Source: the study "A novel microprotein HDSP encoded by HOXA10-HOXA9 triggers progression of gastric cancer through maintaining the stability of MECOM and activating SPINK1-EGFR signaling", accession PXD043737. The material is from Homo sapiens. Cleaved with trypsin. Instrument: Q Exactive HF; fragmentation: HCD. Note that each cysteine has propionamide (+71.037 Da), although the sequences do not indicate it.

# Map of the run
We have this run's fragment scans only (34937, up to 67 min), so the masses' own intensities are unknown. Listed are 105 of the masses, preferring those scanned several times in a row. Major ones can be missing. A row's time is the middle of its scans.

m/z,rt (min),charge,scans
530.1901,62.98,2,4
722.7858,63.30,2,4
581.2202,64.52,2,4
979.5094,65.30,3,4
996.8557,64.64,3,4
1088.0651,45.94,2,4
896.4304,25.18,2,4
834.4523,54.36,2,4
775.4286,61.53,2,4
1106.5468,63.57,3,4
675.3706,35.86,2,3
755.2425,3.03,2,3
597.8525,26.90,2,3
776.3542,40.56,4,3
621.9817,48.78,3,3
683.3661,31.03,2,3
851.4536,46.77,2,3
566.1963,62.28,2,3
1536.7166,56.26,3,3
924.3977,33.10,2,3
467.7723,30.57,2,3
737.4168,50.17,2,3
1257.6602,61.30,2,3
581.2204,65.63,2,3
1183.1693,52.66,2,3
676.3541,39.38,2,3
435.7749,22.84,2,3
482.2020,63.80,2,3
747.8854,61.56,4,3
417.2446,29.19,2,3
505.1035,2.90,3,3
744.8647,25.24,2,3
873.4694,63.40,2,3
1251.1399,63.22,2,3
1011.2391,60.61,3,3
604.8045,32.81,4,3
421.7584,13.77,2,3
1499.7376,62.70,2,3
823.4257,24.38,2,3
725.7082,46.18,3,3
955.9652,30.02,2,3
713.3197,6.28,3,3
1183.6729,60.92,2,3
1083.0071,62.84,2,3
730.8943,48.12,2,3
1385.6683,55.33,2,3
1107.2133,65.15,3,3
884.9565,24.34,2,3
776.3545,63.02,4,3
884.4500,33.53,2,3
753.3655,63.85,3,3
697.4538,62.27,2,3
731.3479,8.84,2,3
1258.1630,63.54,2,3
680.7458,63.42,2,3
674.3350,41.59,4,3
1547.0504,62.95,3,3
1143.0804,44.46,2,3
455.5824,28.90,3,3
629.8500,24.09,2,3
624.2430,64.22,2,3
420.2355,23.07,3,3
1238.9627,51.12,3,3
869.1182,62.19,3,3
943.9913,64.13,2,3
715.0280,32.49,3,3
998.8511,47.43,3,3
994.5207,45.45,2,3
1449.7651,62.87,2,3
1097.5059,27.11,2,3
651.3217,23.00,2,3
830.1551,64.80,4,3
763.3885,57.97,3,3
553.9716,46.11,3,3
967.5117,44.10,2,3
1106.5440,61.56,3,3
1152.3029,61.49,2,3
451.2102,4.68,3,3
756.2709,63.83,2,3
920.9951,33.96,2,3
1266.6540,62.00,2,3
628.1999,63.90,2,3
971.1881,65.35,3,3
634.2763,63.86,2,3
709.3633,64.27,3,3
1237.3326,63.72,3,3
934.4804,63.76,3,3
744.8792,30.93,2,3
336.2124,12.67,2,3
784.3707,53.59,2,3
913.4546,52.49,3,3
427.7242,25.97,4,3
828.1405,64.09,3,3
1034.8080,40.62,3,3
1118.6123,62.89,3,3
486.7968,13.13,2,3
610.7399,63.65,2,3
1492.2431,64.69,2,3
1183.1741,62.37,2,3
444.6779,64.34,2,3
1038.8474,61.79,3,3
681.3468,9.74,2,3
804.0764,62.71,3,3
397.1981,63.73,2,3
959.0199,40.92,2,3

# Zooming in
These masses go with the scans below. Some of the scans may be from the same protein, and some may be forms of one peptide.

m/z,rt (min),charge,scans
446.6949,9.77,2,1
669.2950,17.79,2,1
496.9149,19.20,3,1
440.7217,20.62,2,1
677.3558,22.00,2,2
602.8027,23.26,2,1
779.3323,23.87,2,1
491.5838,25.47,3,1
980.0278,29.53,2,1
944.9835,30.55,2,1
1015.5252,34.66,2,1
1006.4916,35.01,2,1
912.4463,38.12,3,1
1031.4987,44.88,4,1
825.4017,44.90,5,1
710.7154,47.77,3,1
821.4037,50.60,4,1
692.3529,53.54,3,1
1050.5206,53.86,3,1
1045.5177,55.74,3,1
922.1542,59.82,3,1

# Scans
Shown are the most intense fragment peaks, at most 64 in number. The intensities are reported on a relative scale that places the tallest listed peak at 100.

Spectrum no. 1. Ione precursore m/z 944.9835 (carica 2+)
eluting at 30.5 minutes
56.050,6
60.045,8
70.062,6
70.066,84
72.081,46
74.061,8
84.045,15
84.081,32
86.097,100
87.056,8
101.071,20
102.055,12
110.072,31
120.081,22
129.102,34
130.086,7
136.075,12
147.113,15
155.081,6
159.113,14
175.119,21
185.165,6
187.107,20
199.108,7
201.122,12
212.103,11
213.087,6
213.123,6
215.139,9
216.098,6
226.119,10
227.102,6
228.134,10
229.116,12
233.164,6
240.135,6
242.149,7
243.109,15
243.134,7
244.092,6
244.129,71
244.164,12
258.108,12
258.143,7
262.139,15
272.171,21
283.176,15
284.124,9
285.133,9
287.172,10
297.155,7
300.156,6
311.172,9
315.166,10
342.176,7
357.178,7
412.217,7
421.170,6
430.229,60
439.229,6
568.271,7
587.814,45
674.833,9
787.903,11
Interpreted peaks: 147.113 [y(1) +K]; 262.139 [y(2) +D]; 430.229 [y(4) +PA]; 787.903 [y(15) 2+]; 187.107 [b(2) +SV]; 244.129 [b(3) +G]; 315.166 [b(4) +A]; 412.217 [b(5) +P]; 129.102 [y(1)-H2O]; 130.086 [y(1)-NH3]; 226.119 [b(3)-H2O]; 297.155 [b(4)-H2O]; 60.045 [a(1)]; 159.113 [a(2)]; 287.172 [a(4)]; 155.081 [PG internal]; 201.122 [TV internal]; 212.103 [PGG internal]; 215.139 [IT internal]; 228.134 [VQ internal]; 243.134 [EI internal]; 258.108 [QE internal]; 284.124 [PAD internal]; 311.172 [PGGV internal]; 342.176 [GGVQ internal]; 357.178 [VQE internal]; 439.229 [PGGVQ internal]; 568.271 [PGGVQE internal]; 70.066 [immonium P]; 72.081 [immonium V]; 74.061 [immonium T]; 84.045 [immonium E-H2O]; 84.081 [immonium K-NH3]; 86.097 [immonium L/I]; 101.071 [immonium Q]; 102.055 [immonium E]; 136.075 [immonium Y]
Likeliest peptide: SVGAPGGVQEITYTVPADK (prob. 75%) / none of these (prob. 25%)

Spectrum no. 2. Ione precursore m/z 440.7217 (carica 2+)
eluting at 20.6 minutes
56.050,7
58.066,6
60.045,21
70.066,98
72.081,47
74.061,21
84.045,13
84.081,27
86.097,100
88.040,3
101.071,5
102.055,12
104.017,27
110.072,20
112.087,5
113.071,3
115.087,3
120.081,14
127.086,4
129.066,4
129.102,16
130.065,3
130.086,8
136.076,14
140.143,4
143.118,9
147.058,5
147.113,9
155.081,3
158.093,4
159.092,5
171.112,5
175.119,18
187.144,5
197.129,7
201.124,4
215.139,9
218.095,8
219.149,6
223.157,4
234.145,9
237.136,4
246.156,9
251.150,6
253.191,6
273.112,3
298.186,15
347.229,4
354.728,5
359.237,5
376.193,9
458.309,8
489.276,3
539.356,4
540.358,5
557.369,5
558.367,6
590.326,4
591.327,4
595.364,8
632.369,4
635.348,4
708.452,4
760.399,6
Interpreted peaks: 175.119 [y(1) +R]; 246.156 [y(2) +A]; 635.348 [y(5) +EIF]; 158.093 [y(1)-NH3]; 376.193 [y(3)-NH3]; 489.276 [y(4)-NH3]; 147.058 [a(1)]; 218.095 [a(2)]; 84.045 [immonium E-H2O]; 86.097 [immonium L/I]; 102.055 [immonium E]; 112.087 [immonium R-NH3]; 120.081 [immonium F]
Likeliest peptide: CAEIFAR (prob. 85%) / LSCM[Oxidation]LAR (prob. 5%)

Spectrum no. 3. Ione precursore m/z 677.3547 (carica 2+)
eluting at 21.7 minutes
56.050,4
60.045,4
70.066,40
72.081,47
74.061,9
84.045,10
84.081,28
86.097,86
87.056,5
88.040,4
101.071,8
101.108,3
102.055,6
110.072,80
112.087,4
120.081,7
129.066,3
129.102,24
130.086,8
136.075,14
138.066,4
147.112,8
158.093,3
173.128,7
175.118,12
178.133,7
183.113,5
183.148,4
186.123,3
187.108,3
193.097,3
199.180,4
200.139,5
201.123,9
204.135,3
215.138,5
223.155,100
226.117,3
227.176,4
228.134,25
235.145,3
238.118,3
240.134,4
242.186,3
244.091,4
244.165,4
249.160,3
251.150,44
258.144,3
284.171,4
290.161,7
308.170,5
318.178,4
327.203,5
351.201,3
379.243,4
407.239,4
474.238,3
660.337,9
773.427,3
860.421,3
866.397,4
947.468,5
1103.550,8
Interpreted peaks: 175.118 [y(1) +R]; 474.238 [y(4) +ANN]; 660.337 [y(6) +SV]; 773.427 [y(7) +I]; 947.468 [y(8) +C]; 1103.550 [y(10) +GV]; 251.150 [b(2) +HI]; 308.170 [b(3) +G]; 407.239 [b(4) +V]; 158.093 [y(1)-NH3]; 290.161 [b(3)-H2O]; 223.155 [a(2)]; 379.243 [a(4)]; 173.128 [IS-CO internal]; 183.113 [IS-H2O internal]; 187.108 [SV internal]; 201.123 [IS internal]; 240.134 [SVA-H2O internal]; 258.144 [SVA internal]; 60.045 [immonium S]; 72.081 [immonium V]; 86.097 [immonium L/I]; 87.056 [immonium N]; 110.072 [immonium H]; 112.087 [immonium R-NH3]
Likeliest peptide: HIGVCISVANNR (prob. 50%) / HLGVCISVANNR (prob. 50%)

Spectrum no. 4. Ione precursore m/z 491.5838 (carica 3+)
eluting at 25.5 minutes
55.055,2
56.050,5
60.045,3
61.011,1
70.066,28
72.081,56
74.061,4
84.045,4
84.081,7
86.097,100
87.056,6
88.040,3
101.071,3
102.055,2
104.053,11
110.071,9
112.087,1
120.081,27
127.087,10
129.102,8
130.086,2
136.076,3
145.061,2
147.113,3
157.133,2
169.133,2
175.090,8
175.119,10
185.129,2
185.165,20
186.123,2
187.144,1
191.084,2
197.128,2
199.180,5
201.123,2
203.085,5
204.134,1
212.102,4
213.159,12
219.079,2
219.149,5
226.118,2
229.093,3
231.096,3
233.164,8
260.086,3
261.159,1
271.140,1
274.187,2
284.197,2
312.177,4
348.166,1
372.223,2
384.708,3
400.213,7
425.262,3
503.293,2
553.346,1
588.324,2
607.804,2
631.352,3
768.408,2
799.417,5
Interpreted peaks: 175.119 [y(1) +R]; 312.177 [y(2) +H]; 425.262 [y(3) +L]; 588.324 [y(4) +Y]; 799.417 [y(6) +PN]; 400.213 [y(6) 2+]; 213.159 [b(2) +VL]; 284.197 [b(3) +A]; 185.165 [a(2)]; 145.061 [SG internal]; 157.133 [LA-CO internal]; 175.090 [AM-CO internal]; 185.129 [LA internal]; 191.084 [MS-CO internal]; 203.085 [AM internal]; 212.102 [PN internal]; 219.079 [MS internal]; 260.086 [SGD internal]; 60.045 [immonium S]; 70.066 [immonium P]; 72.081 [immonium V]; 86.097 [immonium L/I]; 87.056 [immonium N]; 88.040 [immonium D]; 104.053 [immonium M]; 110.071 [immonium H]; 112.087 [immonium R-NH3]; 136.076 [immonium Y]
Likeliest peptide: VLAMSGDPNYLHR (prob. 99%)

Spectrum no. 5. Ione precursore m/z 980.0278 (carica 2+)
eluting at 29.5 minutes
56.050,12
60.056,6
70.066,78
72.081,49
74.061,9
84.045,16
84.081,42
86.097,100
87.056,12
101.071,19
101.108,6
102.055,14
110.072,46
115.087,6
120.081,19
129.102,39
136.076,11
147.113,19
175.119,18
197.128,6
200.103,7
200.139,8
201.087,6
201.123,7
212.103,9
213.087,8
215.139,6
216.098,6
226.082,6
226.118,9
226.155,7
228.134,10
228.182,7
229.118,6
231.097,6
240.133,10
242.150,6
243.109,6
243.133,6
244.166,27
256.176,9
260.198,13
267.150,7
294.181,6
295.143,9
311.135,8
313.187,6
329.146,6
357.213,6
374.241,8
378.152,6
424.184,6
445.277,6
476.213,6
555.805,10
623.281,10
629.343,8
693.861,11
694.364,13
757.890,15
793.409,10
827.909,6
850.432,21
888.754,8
Interpreted peaks: 147.113 [y(1) +K]; 260.198 [y(2) +I]; 374.241 [y(3) +N]; 445.277 [y(4) +A]; 256.176 [b(2) +RV]; 555.805 [b(10) 2+]; 629.343 [b(11) 2+ +F]; 693.861 [b(12) 2+ +E]; 757.890 [b(13) 2+ +Q]; 793.409 [b(14) 2+ +A]; 850.432 [b(15) 2+ +N]; 129.102 [y(1)-H2O]; 357.213 [y(3)-NH3]; 228.182 [a(2)]; 197.128 [VP internal]; 200.103 [QA internal]; 200.139 [NI-CO internal]; 215.139 [TL internal]; 228.134 [NI internal]; 311.135 [EQA-H2O internal]; 329.146 [EQA internal]; 476.213 [FEQA internal]; 70.066 [immonium P]; 72.081 [immonium V]; 74.061 [immonium T]; 84.045 [immonium E-H2O]; 84.081 [immonium K-NH3]; 86.097 [immonium L/I]; 87.056 [immonium N]; 101.071 [immonium Q]; 101.108 [immonium K]; 102.055 [immonium E]; 110.072 [immonium H]; 120.081 [immonium F]; 136.076 [immonium Y]; 694.364 [b(12) 2+ isotope]
Likeliest peptide: RVPATTLYAHFEQANIK (prob. 99%)

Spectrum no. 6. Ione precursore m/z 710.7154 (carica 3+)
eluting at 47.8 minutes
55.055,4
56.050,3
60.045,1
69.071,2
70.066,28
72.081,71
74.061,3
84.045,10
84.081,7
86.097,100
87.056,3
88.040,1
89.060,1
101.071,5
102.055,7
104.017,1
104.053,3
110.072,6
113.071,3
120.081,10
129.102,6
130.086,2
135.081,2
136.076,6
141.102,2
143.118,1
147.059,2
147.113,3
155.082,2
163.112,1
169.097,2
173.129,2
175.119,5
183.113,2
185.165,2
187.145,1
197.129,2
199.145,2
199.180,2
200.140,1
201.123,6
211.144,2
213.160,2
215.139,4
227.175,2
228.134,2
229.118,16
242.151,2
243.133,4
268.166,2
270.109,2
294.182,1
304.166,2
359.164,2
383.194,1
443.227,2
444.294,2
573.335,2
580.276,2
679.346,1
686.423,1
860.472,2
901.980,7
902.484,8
Interpreted peaks: 175.119 [y(1) +R]; 444.294 [y(4) +GLV]; 573.335 [y(5) +E]; 686.423 [y(6) +L]; 860.472 [y(7) +C]; 901.980 [y(15) 2+]; 229.118 [b(2) +ID]; 201.123 [a(2)]; 141.102 [PA-CO internal]; 169.097 [PA internal]; 185.165 [LV-CO internal]; 197.129 [VP internal]; 199.180 [LL-CO internal]; 213.160 [LV internal]; 215.139 [LE-CO internal]; 227.175 [LL internal]; 243.133 [LE internal]; 268.166 [VPA internal]; 383.194 [DVPA internal]; 70.066 [immonium P]; 72.081 [immonium V]; 84.045 [immonium E-H2O]; 86.097 [immonium L/I]; 87.056 [immonium N]; 88.040 [immonium D]; 102.055 [immonium E]; 136.076 [immonium Y]; 902.484 [y(15) 2+ isotope]
Likeliest peptide: IDVPANRYDLLCLEGLVR (prob. 90%)

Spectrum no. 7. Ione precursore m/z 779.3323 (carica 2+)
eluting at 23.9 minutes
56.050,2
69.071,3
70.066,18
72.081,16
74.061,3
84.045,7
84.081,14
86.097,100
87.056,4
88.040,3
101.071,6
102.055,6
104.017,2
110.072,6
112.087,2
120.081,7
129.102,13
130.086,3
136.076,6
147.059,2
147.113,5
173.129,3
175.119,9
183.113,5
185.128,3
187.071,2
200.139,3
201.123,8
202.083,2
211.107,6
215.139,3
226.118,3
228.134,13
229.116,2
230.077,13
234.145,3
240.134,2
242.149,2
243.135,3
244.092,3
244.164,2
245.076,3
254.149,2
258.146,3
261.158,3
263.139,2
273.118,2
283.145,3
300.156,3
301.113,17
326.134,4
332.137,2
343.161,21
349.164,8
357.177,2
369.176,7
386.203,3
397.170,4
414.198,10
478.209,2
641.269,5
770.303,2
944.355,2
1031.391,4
Interpreted peaks: 175.119 [y(1) +R]; 349.164 [y(2) +C]; 478.209 [y(3) +E]; 641.269 [y(4) +Y]; 944.355 [y(6) +CE]; 1031.391 [y(7) +S]; 228.134 [b(2) +IN]; 343.161 [b(3) +D]; 414.198 [b(4) +A]; 332.137 [y(2)-NH3]; 211.107 [b(2)-NH3]; 326.134 [b(3)-NH3]; 397.170 [b(4)-NH3]; 200.139 [a(2)]; 386.203 [a(4)]; 173.129 [LS-CO internal]; 183.113 [LS-H2O internal]; 185.128 [AL internal]; 187.071 [DA internal]; 201.123 [LS internal]; 202.083 [ND-CO internal]; 230.077 [ND internal]; 300.156 [DAL internal]; 301.113 [NDA internal]; 84.045 [immonium E-H2O]; 86.097 [immonium L/I]; 87.056 [immonium N]; 88.040 [immonium D]; 102.055 [immonium E]; 112.087 [immonium R-NH3]; 136.076 [immonium Y]
Likeliest peptide: INDALSCEYECR (prob. 99%)

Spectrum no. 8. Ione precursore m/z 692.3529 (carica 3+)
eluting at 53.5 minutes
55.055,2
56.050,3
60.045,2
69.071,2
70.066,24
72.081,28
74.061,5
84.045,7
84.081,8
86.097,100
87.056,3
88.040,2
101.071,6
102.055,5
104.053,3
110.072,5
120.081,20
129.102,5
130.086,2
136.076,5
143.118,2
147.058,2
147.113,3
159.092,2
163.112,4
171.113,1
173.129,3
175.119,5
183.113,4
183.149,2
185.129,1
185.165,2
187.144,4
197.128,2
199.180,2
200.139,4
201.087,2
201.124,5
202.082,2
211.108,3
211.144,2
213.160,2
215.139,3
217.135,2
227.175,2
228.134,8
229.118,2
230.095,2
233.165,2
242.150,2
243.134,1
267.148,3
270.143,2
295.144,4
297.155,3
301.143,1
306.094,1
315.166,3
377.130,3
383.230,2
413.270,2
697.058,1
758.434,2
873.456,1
Interpreted peaks: 175.119 [y(1) +R]; 758.434 [y(6)]; 873.456 [y(7) +D]; 228.134 [b(2) +LN]; 315.166 [b(3) +S]; 211.108 [b(2)-NH3]; 297.155 [b(3)-H2O]; 200.139 [a(2)]; 173.129 [SL-CO internal]; 183.113 [SL-H2O internal]; 185.129 [AI internal]; 185.165 [LV-CO internal]; 201.124 [SL internal]; 202.082 [NS internal]; 213.160 [LV internal]; 306.094 [CM internal]; 377.130 [CMA internal]; 60.045 [immonium S]; 72.081 [immonium V]; 86.097 [immonium L/I]; 87.056 [immonium N]; 88.040 [immonium D]; 104.053 [immonium M]; 110.072 [immonium H]; 136.076 [immonium Y]; 159.092 [immonium W]
Likeliest peptide: LNSLCMAWLVDHVYAIR (prob. 90%)

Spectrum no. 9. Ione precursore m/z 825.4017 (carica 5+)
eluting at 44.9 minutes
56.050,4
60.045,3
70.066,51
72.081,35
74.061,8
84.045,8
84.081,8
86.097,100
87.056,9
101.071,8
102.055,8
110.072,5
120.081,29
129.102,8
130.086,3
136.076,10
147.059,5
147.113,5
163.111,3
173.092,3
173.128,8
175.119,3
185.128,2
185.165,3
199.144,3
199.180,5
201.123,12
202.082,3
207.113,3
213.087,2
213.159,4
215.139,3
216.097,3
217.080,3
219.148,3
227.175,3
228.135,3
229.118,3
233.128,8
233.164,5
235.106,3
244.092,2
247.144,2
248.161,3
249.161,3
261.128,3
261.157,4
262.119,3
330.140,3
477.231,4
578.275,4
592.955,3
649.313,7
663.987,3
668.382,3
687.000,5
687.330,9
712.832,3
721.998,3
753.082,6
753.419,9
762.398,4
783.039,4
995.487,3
Interpreted peaks: 147.113 [y(1) +K]; 74.061 [y(1) 2+]; 477.231 [y(5)]; 578.275 [y(6) +T]; 649.313 [y(7) +A]; 762.398 [y(8) +L]; 202.082 [b(2) +SN]; 592.955 [b(17) 3+]; 995.487 [b(19) 2+ +VN]; 663.987 [b(19) 3+]; 721.998 [b(20) 3+ +C]; 129.102 [y(1)-H2O]; 130.086 [y(1)-NH3]; 60.045 [a(1)]; 173.092 [TA internal]; 173.128 [LS-CO internal]; 185.128 [LA internal]; 185.165 [LV-CO internal]; 199.180 [IL-CO internal]; 201.123 [LS internal]; 207.113 [SF-CO internal]; 213.159 [LV internal]; 216.097 [NT internal]; 217.080 [SE internal]; 227.175 [IL internal]; 229.118 [EV internal]; 233.164 [FI-CO internal]; 235.106 [SF internal]; 261.157 [FI internal]; 262.119 [FN internal]; 70.066 [immonium P]; 72.081 [immonium V]; 84.045 [immonium E-H2O]; 84.081 [immonium K-NH3]; 86.097 [immonium L/I]; 87.056 [immonium N]; 102.055 [immonium E]; 110.072 [immonium H]; 120.081 [immonium F]; 136.076 [immonium Y]
Likeliest peptide: SNTTSKPSHLVDAHTAEVNCLSFNPYSEFILATGSADK (prob. 60%) / none of these (prob. 40%)

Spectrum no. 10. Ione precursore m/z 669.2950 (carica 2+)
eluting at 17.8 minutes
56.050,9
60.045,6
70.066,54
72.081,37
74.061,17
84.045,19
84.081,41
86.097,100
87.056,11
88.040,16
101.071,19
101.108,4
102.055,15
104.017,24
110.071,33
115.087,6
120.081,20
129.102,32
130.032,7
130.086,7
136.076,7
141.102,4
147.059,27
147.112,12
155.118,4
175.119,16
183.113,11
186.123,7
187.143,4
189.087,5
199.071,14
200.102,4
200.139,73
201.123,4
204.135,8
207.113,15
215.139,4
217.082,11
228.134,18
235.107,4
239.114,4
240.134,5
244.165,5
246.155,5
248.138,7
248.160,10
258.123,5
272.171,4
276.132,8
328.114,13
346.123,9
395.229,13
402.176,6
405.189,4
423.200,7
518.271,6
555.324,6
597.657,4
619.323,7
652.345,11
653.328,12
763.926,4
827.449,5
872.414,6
Interpreted peaks: 175.119 [y(1) +R]; 518.271 [y(4) +PM[Oxidation]V]; 619.323 [y(5) +T]; 228.134 [b(2) +NL]; 402.176 [b(3) +C]; 555.324 [y(5)-CH4SO]; 872.414 [y(8)-CH4SO]; 87.056 [a(1)]; 200.139 [a(2)]; 60.045 [immonium S]; 70.066 [immonium P]; 72.081 [immonium V]; 74.061 [immonium T]; 86.097 [immonium L/I]; 88.040 [immonium D]
Likeliest peptide: NLCSDDTPM[Oxidation]VR (prob. 99%)

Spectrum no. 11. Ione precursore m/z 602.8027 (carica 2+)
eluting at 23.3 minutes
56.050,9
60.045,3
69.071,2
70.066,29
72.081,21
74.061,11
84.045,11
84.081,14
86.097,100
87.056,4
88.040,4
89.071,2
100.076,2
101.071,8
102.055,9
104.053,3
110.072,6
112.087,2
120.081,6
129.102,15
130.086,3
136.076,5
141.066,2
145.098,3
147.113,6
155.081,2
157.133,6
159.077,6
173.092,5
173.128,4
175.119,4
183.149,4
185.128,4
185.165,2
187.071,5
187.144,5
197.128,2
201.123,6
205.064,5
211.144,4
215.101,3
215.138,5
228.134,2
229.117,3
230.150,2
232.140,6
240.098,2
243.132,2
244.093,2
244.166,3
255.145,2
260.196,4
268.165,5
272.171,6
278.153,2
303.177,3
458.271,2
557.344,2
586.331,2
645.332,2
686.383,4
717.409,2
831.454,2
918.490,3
Interpreted peaks: 175.119 [y(1) +R]; 272.171 [y(2) +P]; 458.271 [y(4) +SV]; 557.344 [y(5) +V]; 686.383 [y(6) +E]; 205.064 [b(2) +M[Oxidation]G]; 255.145 [y(2)-NH3]; 141.066 [b(2)-CH4SO]; 173.128 [SI-CO internal]; 197.128 [VP internal]; 201.123 [SI internal]; 215.138 [IE-CO internal]; 229.117 [EV internal]; 243.132 [IE internal]; 60.045 [immonium S]; 70.066 [immonium P]; 72.081 [immonium V]; 84.045 [immonium E-H2O]; 86.097 [immonium L/I]; 102.055 [immonium E]; 104.053 [immonium M]; 112.087 [immonium R-NH3]
Likeliest peptide: M[Oxidation]GGGSIEVSVPR (prob. 99%)

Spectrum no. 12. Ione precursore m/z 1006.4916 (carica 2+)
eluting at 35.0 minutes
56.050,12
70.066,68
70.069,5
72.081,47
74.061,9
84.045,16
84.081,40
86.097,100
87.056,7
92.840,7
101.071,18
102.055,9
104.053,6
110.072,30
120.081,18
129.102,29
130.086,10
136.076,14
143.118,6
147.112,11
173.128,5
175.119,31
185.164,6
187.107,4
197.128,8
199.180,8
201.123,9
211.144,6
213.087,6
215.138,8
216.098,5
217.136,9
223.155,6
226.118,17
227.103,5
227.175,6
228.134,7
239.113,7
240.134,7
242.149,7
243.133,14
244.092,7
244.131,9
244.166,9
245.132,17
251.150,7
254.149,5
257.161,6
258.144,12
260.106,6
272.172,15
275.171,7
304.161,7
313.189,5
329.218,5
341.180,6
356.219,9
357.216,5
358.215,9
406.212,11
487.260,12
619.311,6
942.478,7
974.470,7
Interpreted peaks: 175.119 [y(1) +R]; 304.161 [y(2) +E]; 187.107 [b(2) +VS]; 244.131 [b(3) +G]; 357.216 [b(4) +L]; 226.118 [b(3)-H2O]; 329.218 [a(4)]; 240.134 [SGL-H2O internal]; 258.144 [SGL internal]; 72.081 [immonium V]; 74.061 [immonium T]; 84.045 [immonium E-H2O]; 86.097 [immonium L/I]; 87.056 [immonium N]; 102.055 [immonium E]; 104.053 [immonium M]; 110.072 [immonium H]; 120.081 [immonium F]
Likeliest peptide: VSGLM[Oxidation]M[Oxidation]ANHTSISSLFER (prob. 90%)

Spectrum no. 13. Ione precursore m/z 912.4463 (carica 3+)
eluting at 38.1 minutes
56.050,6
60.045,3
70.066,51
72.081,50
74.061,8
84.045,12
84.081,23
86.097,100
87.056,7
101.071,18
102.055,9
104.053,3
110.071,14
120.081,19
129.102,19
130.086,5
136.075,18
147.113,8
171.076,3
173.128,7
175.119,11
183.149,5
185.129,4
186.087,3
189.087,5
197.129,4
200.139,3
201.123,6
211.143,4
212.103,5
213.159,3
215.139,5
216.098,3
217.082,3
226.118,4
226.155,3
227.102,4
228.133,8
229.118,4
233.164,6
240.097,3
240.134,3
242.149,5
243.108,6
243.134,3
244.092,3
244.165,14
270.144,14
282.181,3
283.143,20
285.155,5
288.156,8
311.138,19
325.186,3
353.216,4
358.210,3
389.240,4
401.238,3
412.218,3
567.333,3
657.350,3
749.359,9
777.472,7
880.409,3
Interpreted peaks: 147.113 [y(1) +K]; 74.061 [y(1) 2+]; 201.123 [b(2) +TV]; 401.238 [b(4) +LS]; 657.350 [b(7) +ANA]; 129.102 [y(1)-H2O]; 130.086 [y(1)-NH3]; 200.139 [y(2)-H2O]; 173.128 [a(2)]; 60.045 [immonium S]; 72.081 [immonium V]; 84.045 [immonium E-H2O]; 84.081 [immonium K-NH3]; 86.097 [immonium L/I]; 87.056 [immonium N]; 101.071 [immonium Q]; 102.055 [immonium E]; 104.053 [immonium M]; 110.071 [immonium H]; 120.081 [immonium F]
Likeliest peptide: TVLSANADHMAQIEGLM[Oxidation]DDVDFKAK (prob. 30%) / TVLSANADHM[Oxidation]AQIEGLMDDVDFKAK (prob. 30%) / none of these (prob. 40%)

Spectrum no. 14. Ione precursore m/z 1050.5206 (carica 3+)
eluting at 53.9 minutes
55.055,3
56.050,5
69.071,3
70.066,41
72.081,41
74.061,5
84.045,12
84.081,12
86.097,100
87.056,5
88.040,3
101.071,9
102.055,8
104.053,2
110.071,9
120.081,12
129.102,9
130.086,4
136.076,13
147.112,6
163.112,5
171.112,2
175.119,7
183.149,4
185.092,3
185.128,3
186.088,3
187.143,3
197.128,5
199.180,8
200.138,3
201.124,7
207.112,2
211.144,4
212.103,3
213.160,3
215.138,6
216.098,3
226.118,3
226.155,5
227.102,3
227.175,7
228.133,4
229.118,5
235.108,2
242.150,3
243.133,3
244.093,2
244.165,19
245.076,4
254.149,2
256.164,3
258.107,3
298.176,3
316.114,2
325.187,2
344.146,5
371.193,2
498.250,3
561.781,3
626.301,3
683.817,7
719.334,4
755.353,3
Interpreted peaks: 147.112 [y(1) +K]; 74.061 [y(1) 2+]; 244.165 [y(2) +P]; 561.781 [b(10) 2+]; 626.301 [b(11) 2+ +E]; 683.817 [b(12) 2+ +D]; 719.334 [b(13) 2+ +A]; 129.102 [y(1)-H2O]; 130.086 [y(1)-NH3]; 226.155 [y(2)-H2O]; 183.149 [LP-CO internal]; 185.128 [AI internal]; 187.143 [TL-CO internal]; 197.128 [TL-H2O internal]; 199.180 [II-CO internal]; 200.138 [NI-CO internal]; 201.124 [DI-CO internal]; 207.112 [AY-CO internal]; 211.144 [LP internal]; 213.160 [IV internal]; 215.138 [TL internal]; 227.175 [II internal]; 228.133 [NI internal]; 229.118 [DI internal]; 235.108 [AY internal]; 242.150 [IQ internal]; 245.076 [ED internal]; 256.164 [AAI internal]; 258.107 [DAA internal]; 316.114 [EDA internal]; 344.146 [VED internal]; 371.193 [DAAI internal]; 70.066 [immonium P]; 72.081 [immonium V]; 84.045 [immonium E-H2O]; 84.081 [immonium K-NH3]; 86.097 [immonium L/I]; 87.056 [immonium N]; 88.040 [immonium D]; 101.071 [immonium Q]; 102.055 [immonium E]; 104.053 [immonium M]; 110.071 [immonium H]; 136.076 [immonium Y]
Likeliest peptide: ADIIHACDIVEDAAIAYGYNNIQM[Oxidation]TLPK (prob. 60%) / none of these (prob. 40%)

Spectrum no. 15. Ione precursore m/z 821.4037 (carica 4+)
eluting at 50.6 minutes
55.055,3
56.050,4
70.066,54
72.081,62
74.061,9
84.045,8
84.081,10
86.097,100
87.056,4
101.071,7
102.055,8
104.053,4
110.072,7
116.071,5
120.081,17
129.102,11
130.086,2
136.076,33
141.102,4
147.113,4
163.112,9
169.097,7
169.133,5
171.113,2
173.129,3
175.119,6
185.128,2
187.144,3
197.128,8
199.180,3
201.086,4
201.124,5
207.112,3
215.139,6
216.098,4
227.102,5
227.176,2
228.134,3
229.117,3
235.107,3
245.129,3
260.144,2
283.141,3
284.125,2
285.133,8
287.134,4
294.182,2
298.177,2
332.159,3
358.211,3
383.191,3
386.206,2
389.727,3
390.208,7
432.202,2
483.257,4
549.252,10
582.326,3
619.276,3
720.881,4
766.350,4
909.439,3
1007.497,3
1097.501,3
Interpreted peaks: nothing assigned
Likeliest peptide: unknown

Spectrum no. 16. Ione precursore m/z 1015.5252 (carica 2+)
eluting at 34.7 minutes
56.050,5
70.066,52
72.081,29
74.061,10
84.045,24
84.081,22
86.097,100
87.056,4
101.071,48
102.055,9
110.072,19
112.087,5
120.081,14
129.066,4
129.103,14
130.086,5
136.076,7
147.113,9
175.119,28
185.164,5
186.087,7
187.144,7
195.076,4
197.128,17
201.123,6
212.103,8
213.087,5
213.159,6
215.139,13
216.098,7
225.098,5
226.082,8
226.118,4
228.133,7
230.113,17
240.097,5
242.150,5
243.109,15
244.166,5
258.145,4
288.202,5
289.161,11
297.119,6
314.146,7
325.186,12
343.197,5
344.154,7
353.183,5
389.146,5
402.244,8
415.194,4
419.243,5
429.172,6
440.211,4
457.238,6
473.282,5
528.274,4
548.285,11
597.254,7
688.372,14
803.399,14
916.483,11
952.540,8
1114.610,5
Interpreted peaks: 175.119 [y(1) +R]; 289.161 [y(2) +N]; 402.244 [y(3) +L]; 473.282 [y(4) +A]; 688.372 [y(6) +NT]; 803.399 [y(7) +D]; 916.483 [y(8) +L]; 1114.610 [y(10) +VV]; 215.139 [b(2) +LT]; 343.197 [b(3) +Q]; 457.238 [b(4) +N]; 528.274 [b(5) +A]; 197.128 [b(2)-H2O]; 325.186 [b(3)-H2O]; 440.211 [b(4)-NH3]; 187.144 [a(2)]; 314.146 [QNA internal]; 344.154 [TQN internal]; 389.146 [DCV internal]; 415.194 [TQNA internal]; 429.172 [QNAD internal]; 72.081 [immonium V]; 74.061 [immonium T]; 84.045 [immonium Q-NH3]; 86.097 [immonium L/I]; 87.056 [immonium N]; 101.071 [immonium Q]; 112.087 [immonium R-NH3]
Likeliest peptide: LTQNADCVVVLDNTALNR (prob. 99%)

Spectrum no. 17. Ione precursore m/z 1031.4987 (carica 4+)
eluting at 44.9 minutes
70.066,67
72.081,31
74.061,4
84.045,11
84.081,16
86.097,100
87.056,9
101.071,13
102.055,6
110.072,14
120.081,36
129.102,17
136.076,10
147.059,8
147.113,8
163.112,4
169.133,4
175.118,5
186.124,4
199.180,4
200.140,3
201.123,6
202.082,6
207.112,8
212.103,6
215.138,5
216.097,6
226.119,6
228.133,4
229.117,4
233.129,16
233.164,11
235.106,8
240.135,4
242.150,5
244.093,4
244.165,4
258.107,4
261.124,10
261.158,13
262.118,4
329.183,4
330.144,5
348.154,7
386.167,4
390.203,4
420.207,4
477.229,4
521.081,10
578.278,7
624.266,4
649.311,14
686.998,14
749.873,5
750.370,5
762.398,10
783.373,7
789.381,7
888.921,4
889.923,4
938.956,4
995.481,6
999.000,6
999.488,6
Interpreted peaks: 147.113 [y(1) +K]; 74.061 [y(1) 2+]; 420.207 [y(4) +SAD]; 477.229 [y(5) +G]; 578.278 [y(6) +T]; 649.311 [y(7) +A]; 762.398 [y(8) +L]; 749.873 [y(14) 2+]; 202.082 [b(2) +SN]; 888.921 [b(17) 2+]; 995.481 [b(19) 2+ +VN]; 129.102 [y(1)-H2O]; 386.167 [b(4)-H2O]; 201.123 [LS internal]; 207.112 [SF-CO internal]; 212.103 [NP internal]; 216.097 [NT internal]; 229.117 [EV internal]; 233.129 [PY-CO internal]; 233.164 [FI-CO internal]; 235.106 [SF internal]; 261.124 [PY internal]; 261.158 [FI internal]; 262.118 [FN internal]; 330.144 [PYS-H2O internal]; 348.154 [PYS internal]; 390.203 [EFI internal]; 624.266 [PYSEF internal]; 70.066 [immonium P]; 72.081 [immonium V]; 84.045 [immonium E-H2O]; 84.081 [immonium K-NH3]; 86.097 [immonium L/I]; 87.056 [immonium N]; 102.055 [immonium E]; 110.072 [immonium H]; 120.081 [immonium F]; 136.076 [immonium Y]; 750.370 [y(14) 2+ isotope]
Likeliest peptide: SNTTSKPSHLVDAHTAEVNCLSFNPYSEFILATGSADK (prob. 90%)

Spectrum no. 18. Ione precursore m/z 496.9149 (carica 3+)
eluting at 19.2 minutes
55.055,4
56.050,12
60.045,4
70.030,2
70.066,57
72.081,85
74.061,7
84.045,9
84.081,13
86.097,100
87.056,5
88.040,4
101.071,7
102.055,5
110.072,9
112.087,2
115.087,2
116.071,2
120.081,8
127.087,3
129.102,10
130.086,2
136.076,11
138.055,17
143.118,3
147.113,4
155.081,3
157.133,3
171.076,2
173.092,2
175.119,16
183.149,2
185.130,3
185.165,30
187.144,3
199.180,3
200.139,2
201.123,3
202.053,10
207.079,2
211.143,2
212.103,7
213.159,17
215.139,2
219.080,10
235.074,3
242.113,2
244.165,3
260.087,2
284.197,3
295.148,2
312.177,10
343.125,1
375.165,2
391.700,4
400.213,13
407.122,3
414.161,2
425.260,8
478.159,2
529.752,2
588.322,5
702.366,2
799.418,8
Compared with scan 4, this peptide measures about 15.99 Da heavier. The peaks in common include scan 4's b(2), b(3), y(1), y(2), y(3), y(4), y(6) and y(6) 2+.
Interpreted peaks: 175.119 [y(1) +R]; 312.177 [y(2) +H]; 425.260 [y(3) +L]; 588.322 [y(4) +Y]; 702.366 [y(5) +N]; 799.418 [y(6) +P]; 400.213 [y(6) 2+]; 529.752 [y(9) 2+ +SGD]; 213.159 [b(2) +VL]; 284.197 [b(3) +A]; 295.148 [y(2)-NH3]; 391.700 [y(6)-NH3 2+]; 185.165 [a(2)]; 157.133 [LA-CO internal]; 185.130 [LA internal]; 207.079 [M[Oxidation]S-CO internal]; 212.103 [PN internal]; 219.080 [AM[Oxidation] internal]; 235.074 [M[Oxidation]S internal]; 260.087 [SGD internal]; 375.165 [PNY internal]; 407.122 [M[Oxidation]SGD internal]; 60.045 [immonium S]; 70.066 [immonium P]; 72.081 [immonium V]; 86.097 [immonium L/I]; 87.056 [immonium N]; 88.040 [immonium D]; 110.072 [immonium H]; 112.087 [immonium R-NH3]; 136.076 [immonium Y]
Likeliest peptide: VLAM[Oxidation]SGDPNYLHR (prob. 99%)

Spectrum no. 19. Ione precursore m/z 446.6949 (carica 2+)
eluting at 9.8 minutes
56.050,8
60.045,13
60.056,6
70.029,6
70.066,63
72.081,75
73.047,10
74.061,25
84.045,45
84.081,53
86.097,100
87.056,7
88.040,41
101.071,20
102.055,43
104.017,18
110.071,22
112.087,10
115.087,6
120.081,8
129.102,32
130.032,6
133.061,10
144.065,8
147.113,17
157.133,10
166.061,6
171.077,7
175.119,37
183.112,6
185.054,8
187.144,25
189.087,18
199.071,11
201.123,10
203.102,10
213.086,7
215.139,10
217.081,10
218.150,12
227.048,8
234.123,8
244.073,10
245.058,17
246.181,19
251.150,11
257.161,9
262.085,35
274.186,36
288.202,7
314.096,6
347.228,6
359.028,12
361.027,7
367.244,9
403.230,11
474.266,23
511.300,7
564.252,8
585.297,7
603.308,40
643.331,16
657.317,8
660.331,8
Interpreted peaks: 175.119 [y(1) +R]; 274.186 [y(2) +V]; 403.230 [y(3) +E]; 474.266 [y(4) +A]; 603.308 [y(5) +E]; 257.161 [y(2)-NH3]; 585.297 [y(5)-H2O]; 88.040 [a(1)]; 262.085 [a(2)]; 72.081 [immonium V]; 84.045 [immonium E-H2O]; 102.055 [immonium E]; 112.087 [immonium R-NH3]
Likeliest peptide: DCEAEVR (prob. 98%)

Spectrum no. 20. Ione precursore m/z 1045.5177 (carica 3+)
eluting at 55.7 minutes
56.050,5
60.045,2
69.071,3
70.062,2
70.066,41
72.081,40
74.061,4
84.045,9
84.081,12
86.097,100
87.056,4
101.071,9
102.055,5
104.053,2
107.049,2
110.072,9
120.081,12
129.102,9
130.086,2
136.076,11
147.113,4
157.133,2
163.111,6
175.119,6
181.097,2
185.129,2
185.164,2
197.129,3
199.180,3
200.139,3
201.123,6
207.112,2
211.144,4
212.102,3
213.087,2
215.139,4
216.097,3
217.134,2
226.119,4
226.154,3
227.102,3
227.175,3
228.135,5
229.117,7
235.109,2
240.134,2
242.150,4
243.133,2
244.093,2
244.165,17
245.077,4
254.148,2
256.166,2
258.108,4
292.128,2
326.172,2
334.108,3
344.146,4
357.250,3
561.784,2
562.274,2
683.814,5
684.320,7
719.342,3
Interpreted peaks: nothing assigned
Likeliest peptide: not identified

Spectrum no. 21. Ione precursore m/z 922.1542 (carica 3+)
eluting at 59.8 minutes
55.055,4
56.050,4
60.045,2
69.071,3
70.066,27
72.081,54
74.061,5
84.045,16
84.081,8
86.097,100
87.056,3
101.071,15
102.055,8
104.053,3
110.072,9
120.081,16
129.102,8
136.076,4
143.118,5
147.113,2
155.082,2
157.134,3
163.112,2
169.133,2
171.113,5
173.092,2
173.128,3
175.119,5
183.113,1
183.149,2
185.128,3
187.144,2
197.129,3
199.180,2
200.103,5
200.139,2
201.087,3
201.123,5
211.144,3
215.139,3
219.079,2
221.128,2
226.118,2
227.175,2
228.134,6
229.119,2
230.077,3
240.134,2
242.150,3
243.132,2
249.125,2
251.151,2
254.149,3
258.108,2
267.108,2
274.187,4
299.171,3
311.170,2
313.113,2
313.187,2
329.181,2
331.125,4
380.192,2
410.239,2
Interpreted peaks: 175.119 [y(1) +R]; 274.187 [y(2) +V]; 230.077 [b(2) +DN]; 331.125 [b(3) +T]; 313.113 [b(3)-H2O]; 157.134 [LA-CO internal]; 183.149 [LP-CO internal]; 185.128 [LA internal]; 187.144 [TI-CO internal]; 197.129 [TI-H2O internal]; 199.180 [LL-CO internal]; 200.103 [AQ internal]; 201.123 [EV-CO internal]; 211.144 [LP internal]; 215.139 [TI internal]; 227.175 [LL internal]; 229.119 [EV internal]; 242.150 [QL internal]; 243.132 [IE internal]; 251.151 [HL internal]; 267.108 [EH internal]; 311.170 [NTI-H2O internal]; 313.187 [LAQ internal]; 329.181 [NTI internal]; 380.192 [IEH internal]; 70.066 [immonium P]; 72.081 [immonium V]; 74.061 [immonium T]; 84.045 [immonium E-H2O]; 84.081 [immonium K-NH3]; 86.097 [immonium L/I]; 87.056 [immonium N]; 101.071 [immonium Q]; 102.055 [immonium E]; 110.072 [immonium H]; 120.081 [immonium F]
Likeliest peptide: DNTIEHLLPLFLAQLKDECPEVR (prob. 60%) / none of these (prob. 40%)

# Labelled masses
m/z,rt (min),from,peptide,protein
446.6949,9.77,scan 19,DCEAEVR,PPP2R1A (or a close relative)
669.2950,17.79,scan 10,NLCSDDTPM[Oxidation]VR,PPP2R1A
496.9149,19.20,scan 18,VLAM[Oxidation]SGDPNYLHR,PPP2R1A
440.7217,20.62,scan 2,CAEIFAR,FARSB
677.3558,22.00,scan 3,HIGVCISVANNR (I or L uncertain),SYNCRIP (or a close relative)
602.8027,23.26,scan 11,M[Oxidation]GGGSIEVSVPR,FUBP3
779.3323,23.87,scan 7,INDALSCEYECR,FAM98B
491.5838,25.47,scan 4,VLAMSGDPNYLHR,PPP2R1A
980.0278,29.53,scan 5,RVPATTLYAHFEQANIK,NUP54
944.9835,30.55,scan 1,SVGAPGGVQEITYTVPADK (uncertain),"FUBP3, if the peptide is right"
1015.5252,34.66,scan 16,LTQNADCVVVLDNTALNR,TUBG1 (or a close relative)
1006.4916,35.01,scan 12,VSGLM[Oxidation]M[Oxidation]ANHTSISSLFER,TUBG1
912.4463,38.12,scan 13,TVLSANADHMAQIEGLM[Oxidation]DDVDFKAK (only a guess),"HYOU1, if the peptide is right"
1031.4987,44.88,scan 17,SNTTSKPSHLVDAHTAEVNCLSFNPYSEFILATGSADK,RBBP7
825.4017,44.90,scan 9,SNTTSKPSHLVDAHTAEVNCLSFNPYSEFILATGSADK (uncertain),"RBBP7, if the peptide is right"
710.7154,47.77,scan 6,IDVPANRYDLLCLEGLVR,FARSB
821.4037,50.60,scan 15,unknown,-
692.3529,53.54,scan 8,LNSLCMAWLVDHVYAIR,PPP2R1A (or a close relative)
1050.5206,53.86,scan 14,ADIIHACDIVEDAAIAYGYNNIQM[Oxidation]TLPK (uncertain),"FARSB, if the peptide is right"
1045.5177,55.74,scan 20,unknown,-
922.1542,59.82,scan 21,DNTIEHLLPLFLAQLKDECPEVR (uncertain),"PPP2R1A, if the peptide is right"

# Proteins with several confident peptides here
- Scans 2 and 6: 2 peptides of Phenylalanine--tRNA ligase beta subunit (FARSB, Q9NSD9). These scans cover residues 65-82 and 548-554 of its 589 residues. Scan 14 may belong here too.
- Scans 4, 8, 10, 18 and 19: 4 peptides of Serine/threonine-protein phosphatase 2A 65 kDa regulatory subunit A alpha isoform (PPP2R1A, P30153). These scans cover residues 172-182, 293-299, 443-459 and 486-498 of its 589 residues. 2 of the peptides could also come from a close relative. Scan 21 may belong here too.
- Scans 12 and 16: 2 peptides of Tubulin gamma-1 chain (TUBG1, P23258). These scans cover residues 195-212 and 373-390 of its 451 residues. 1 of the peptides could also come from a close relative.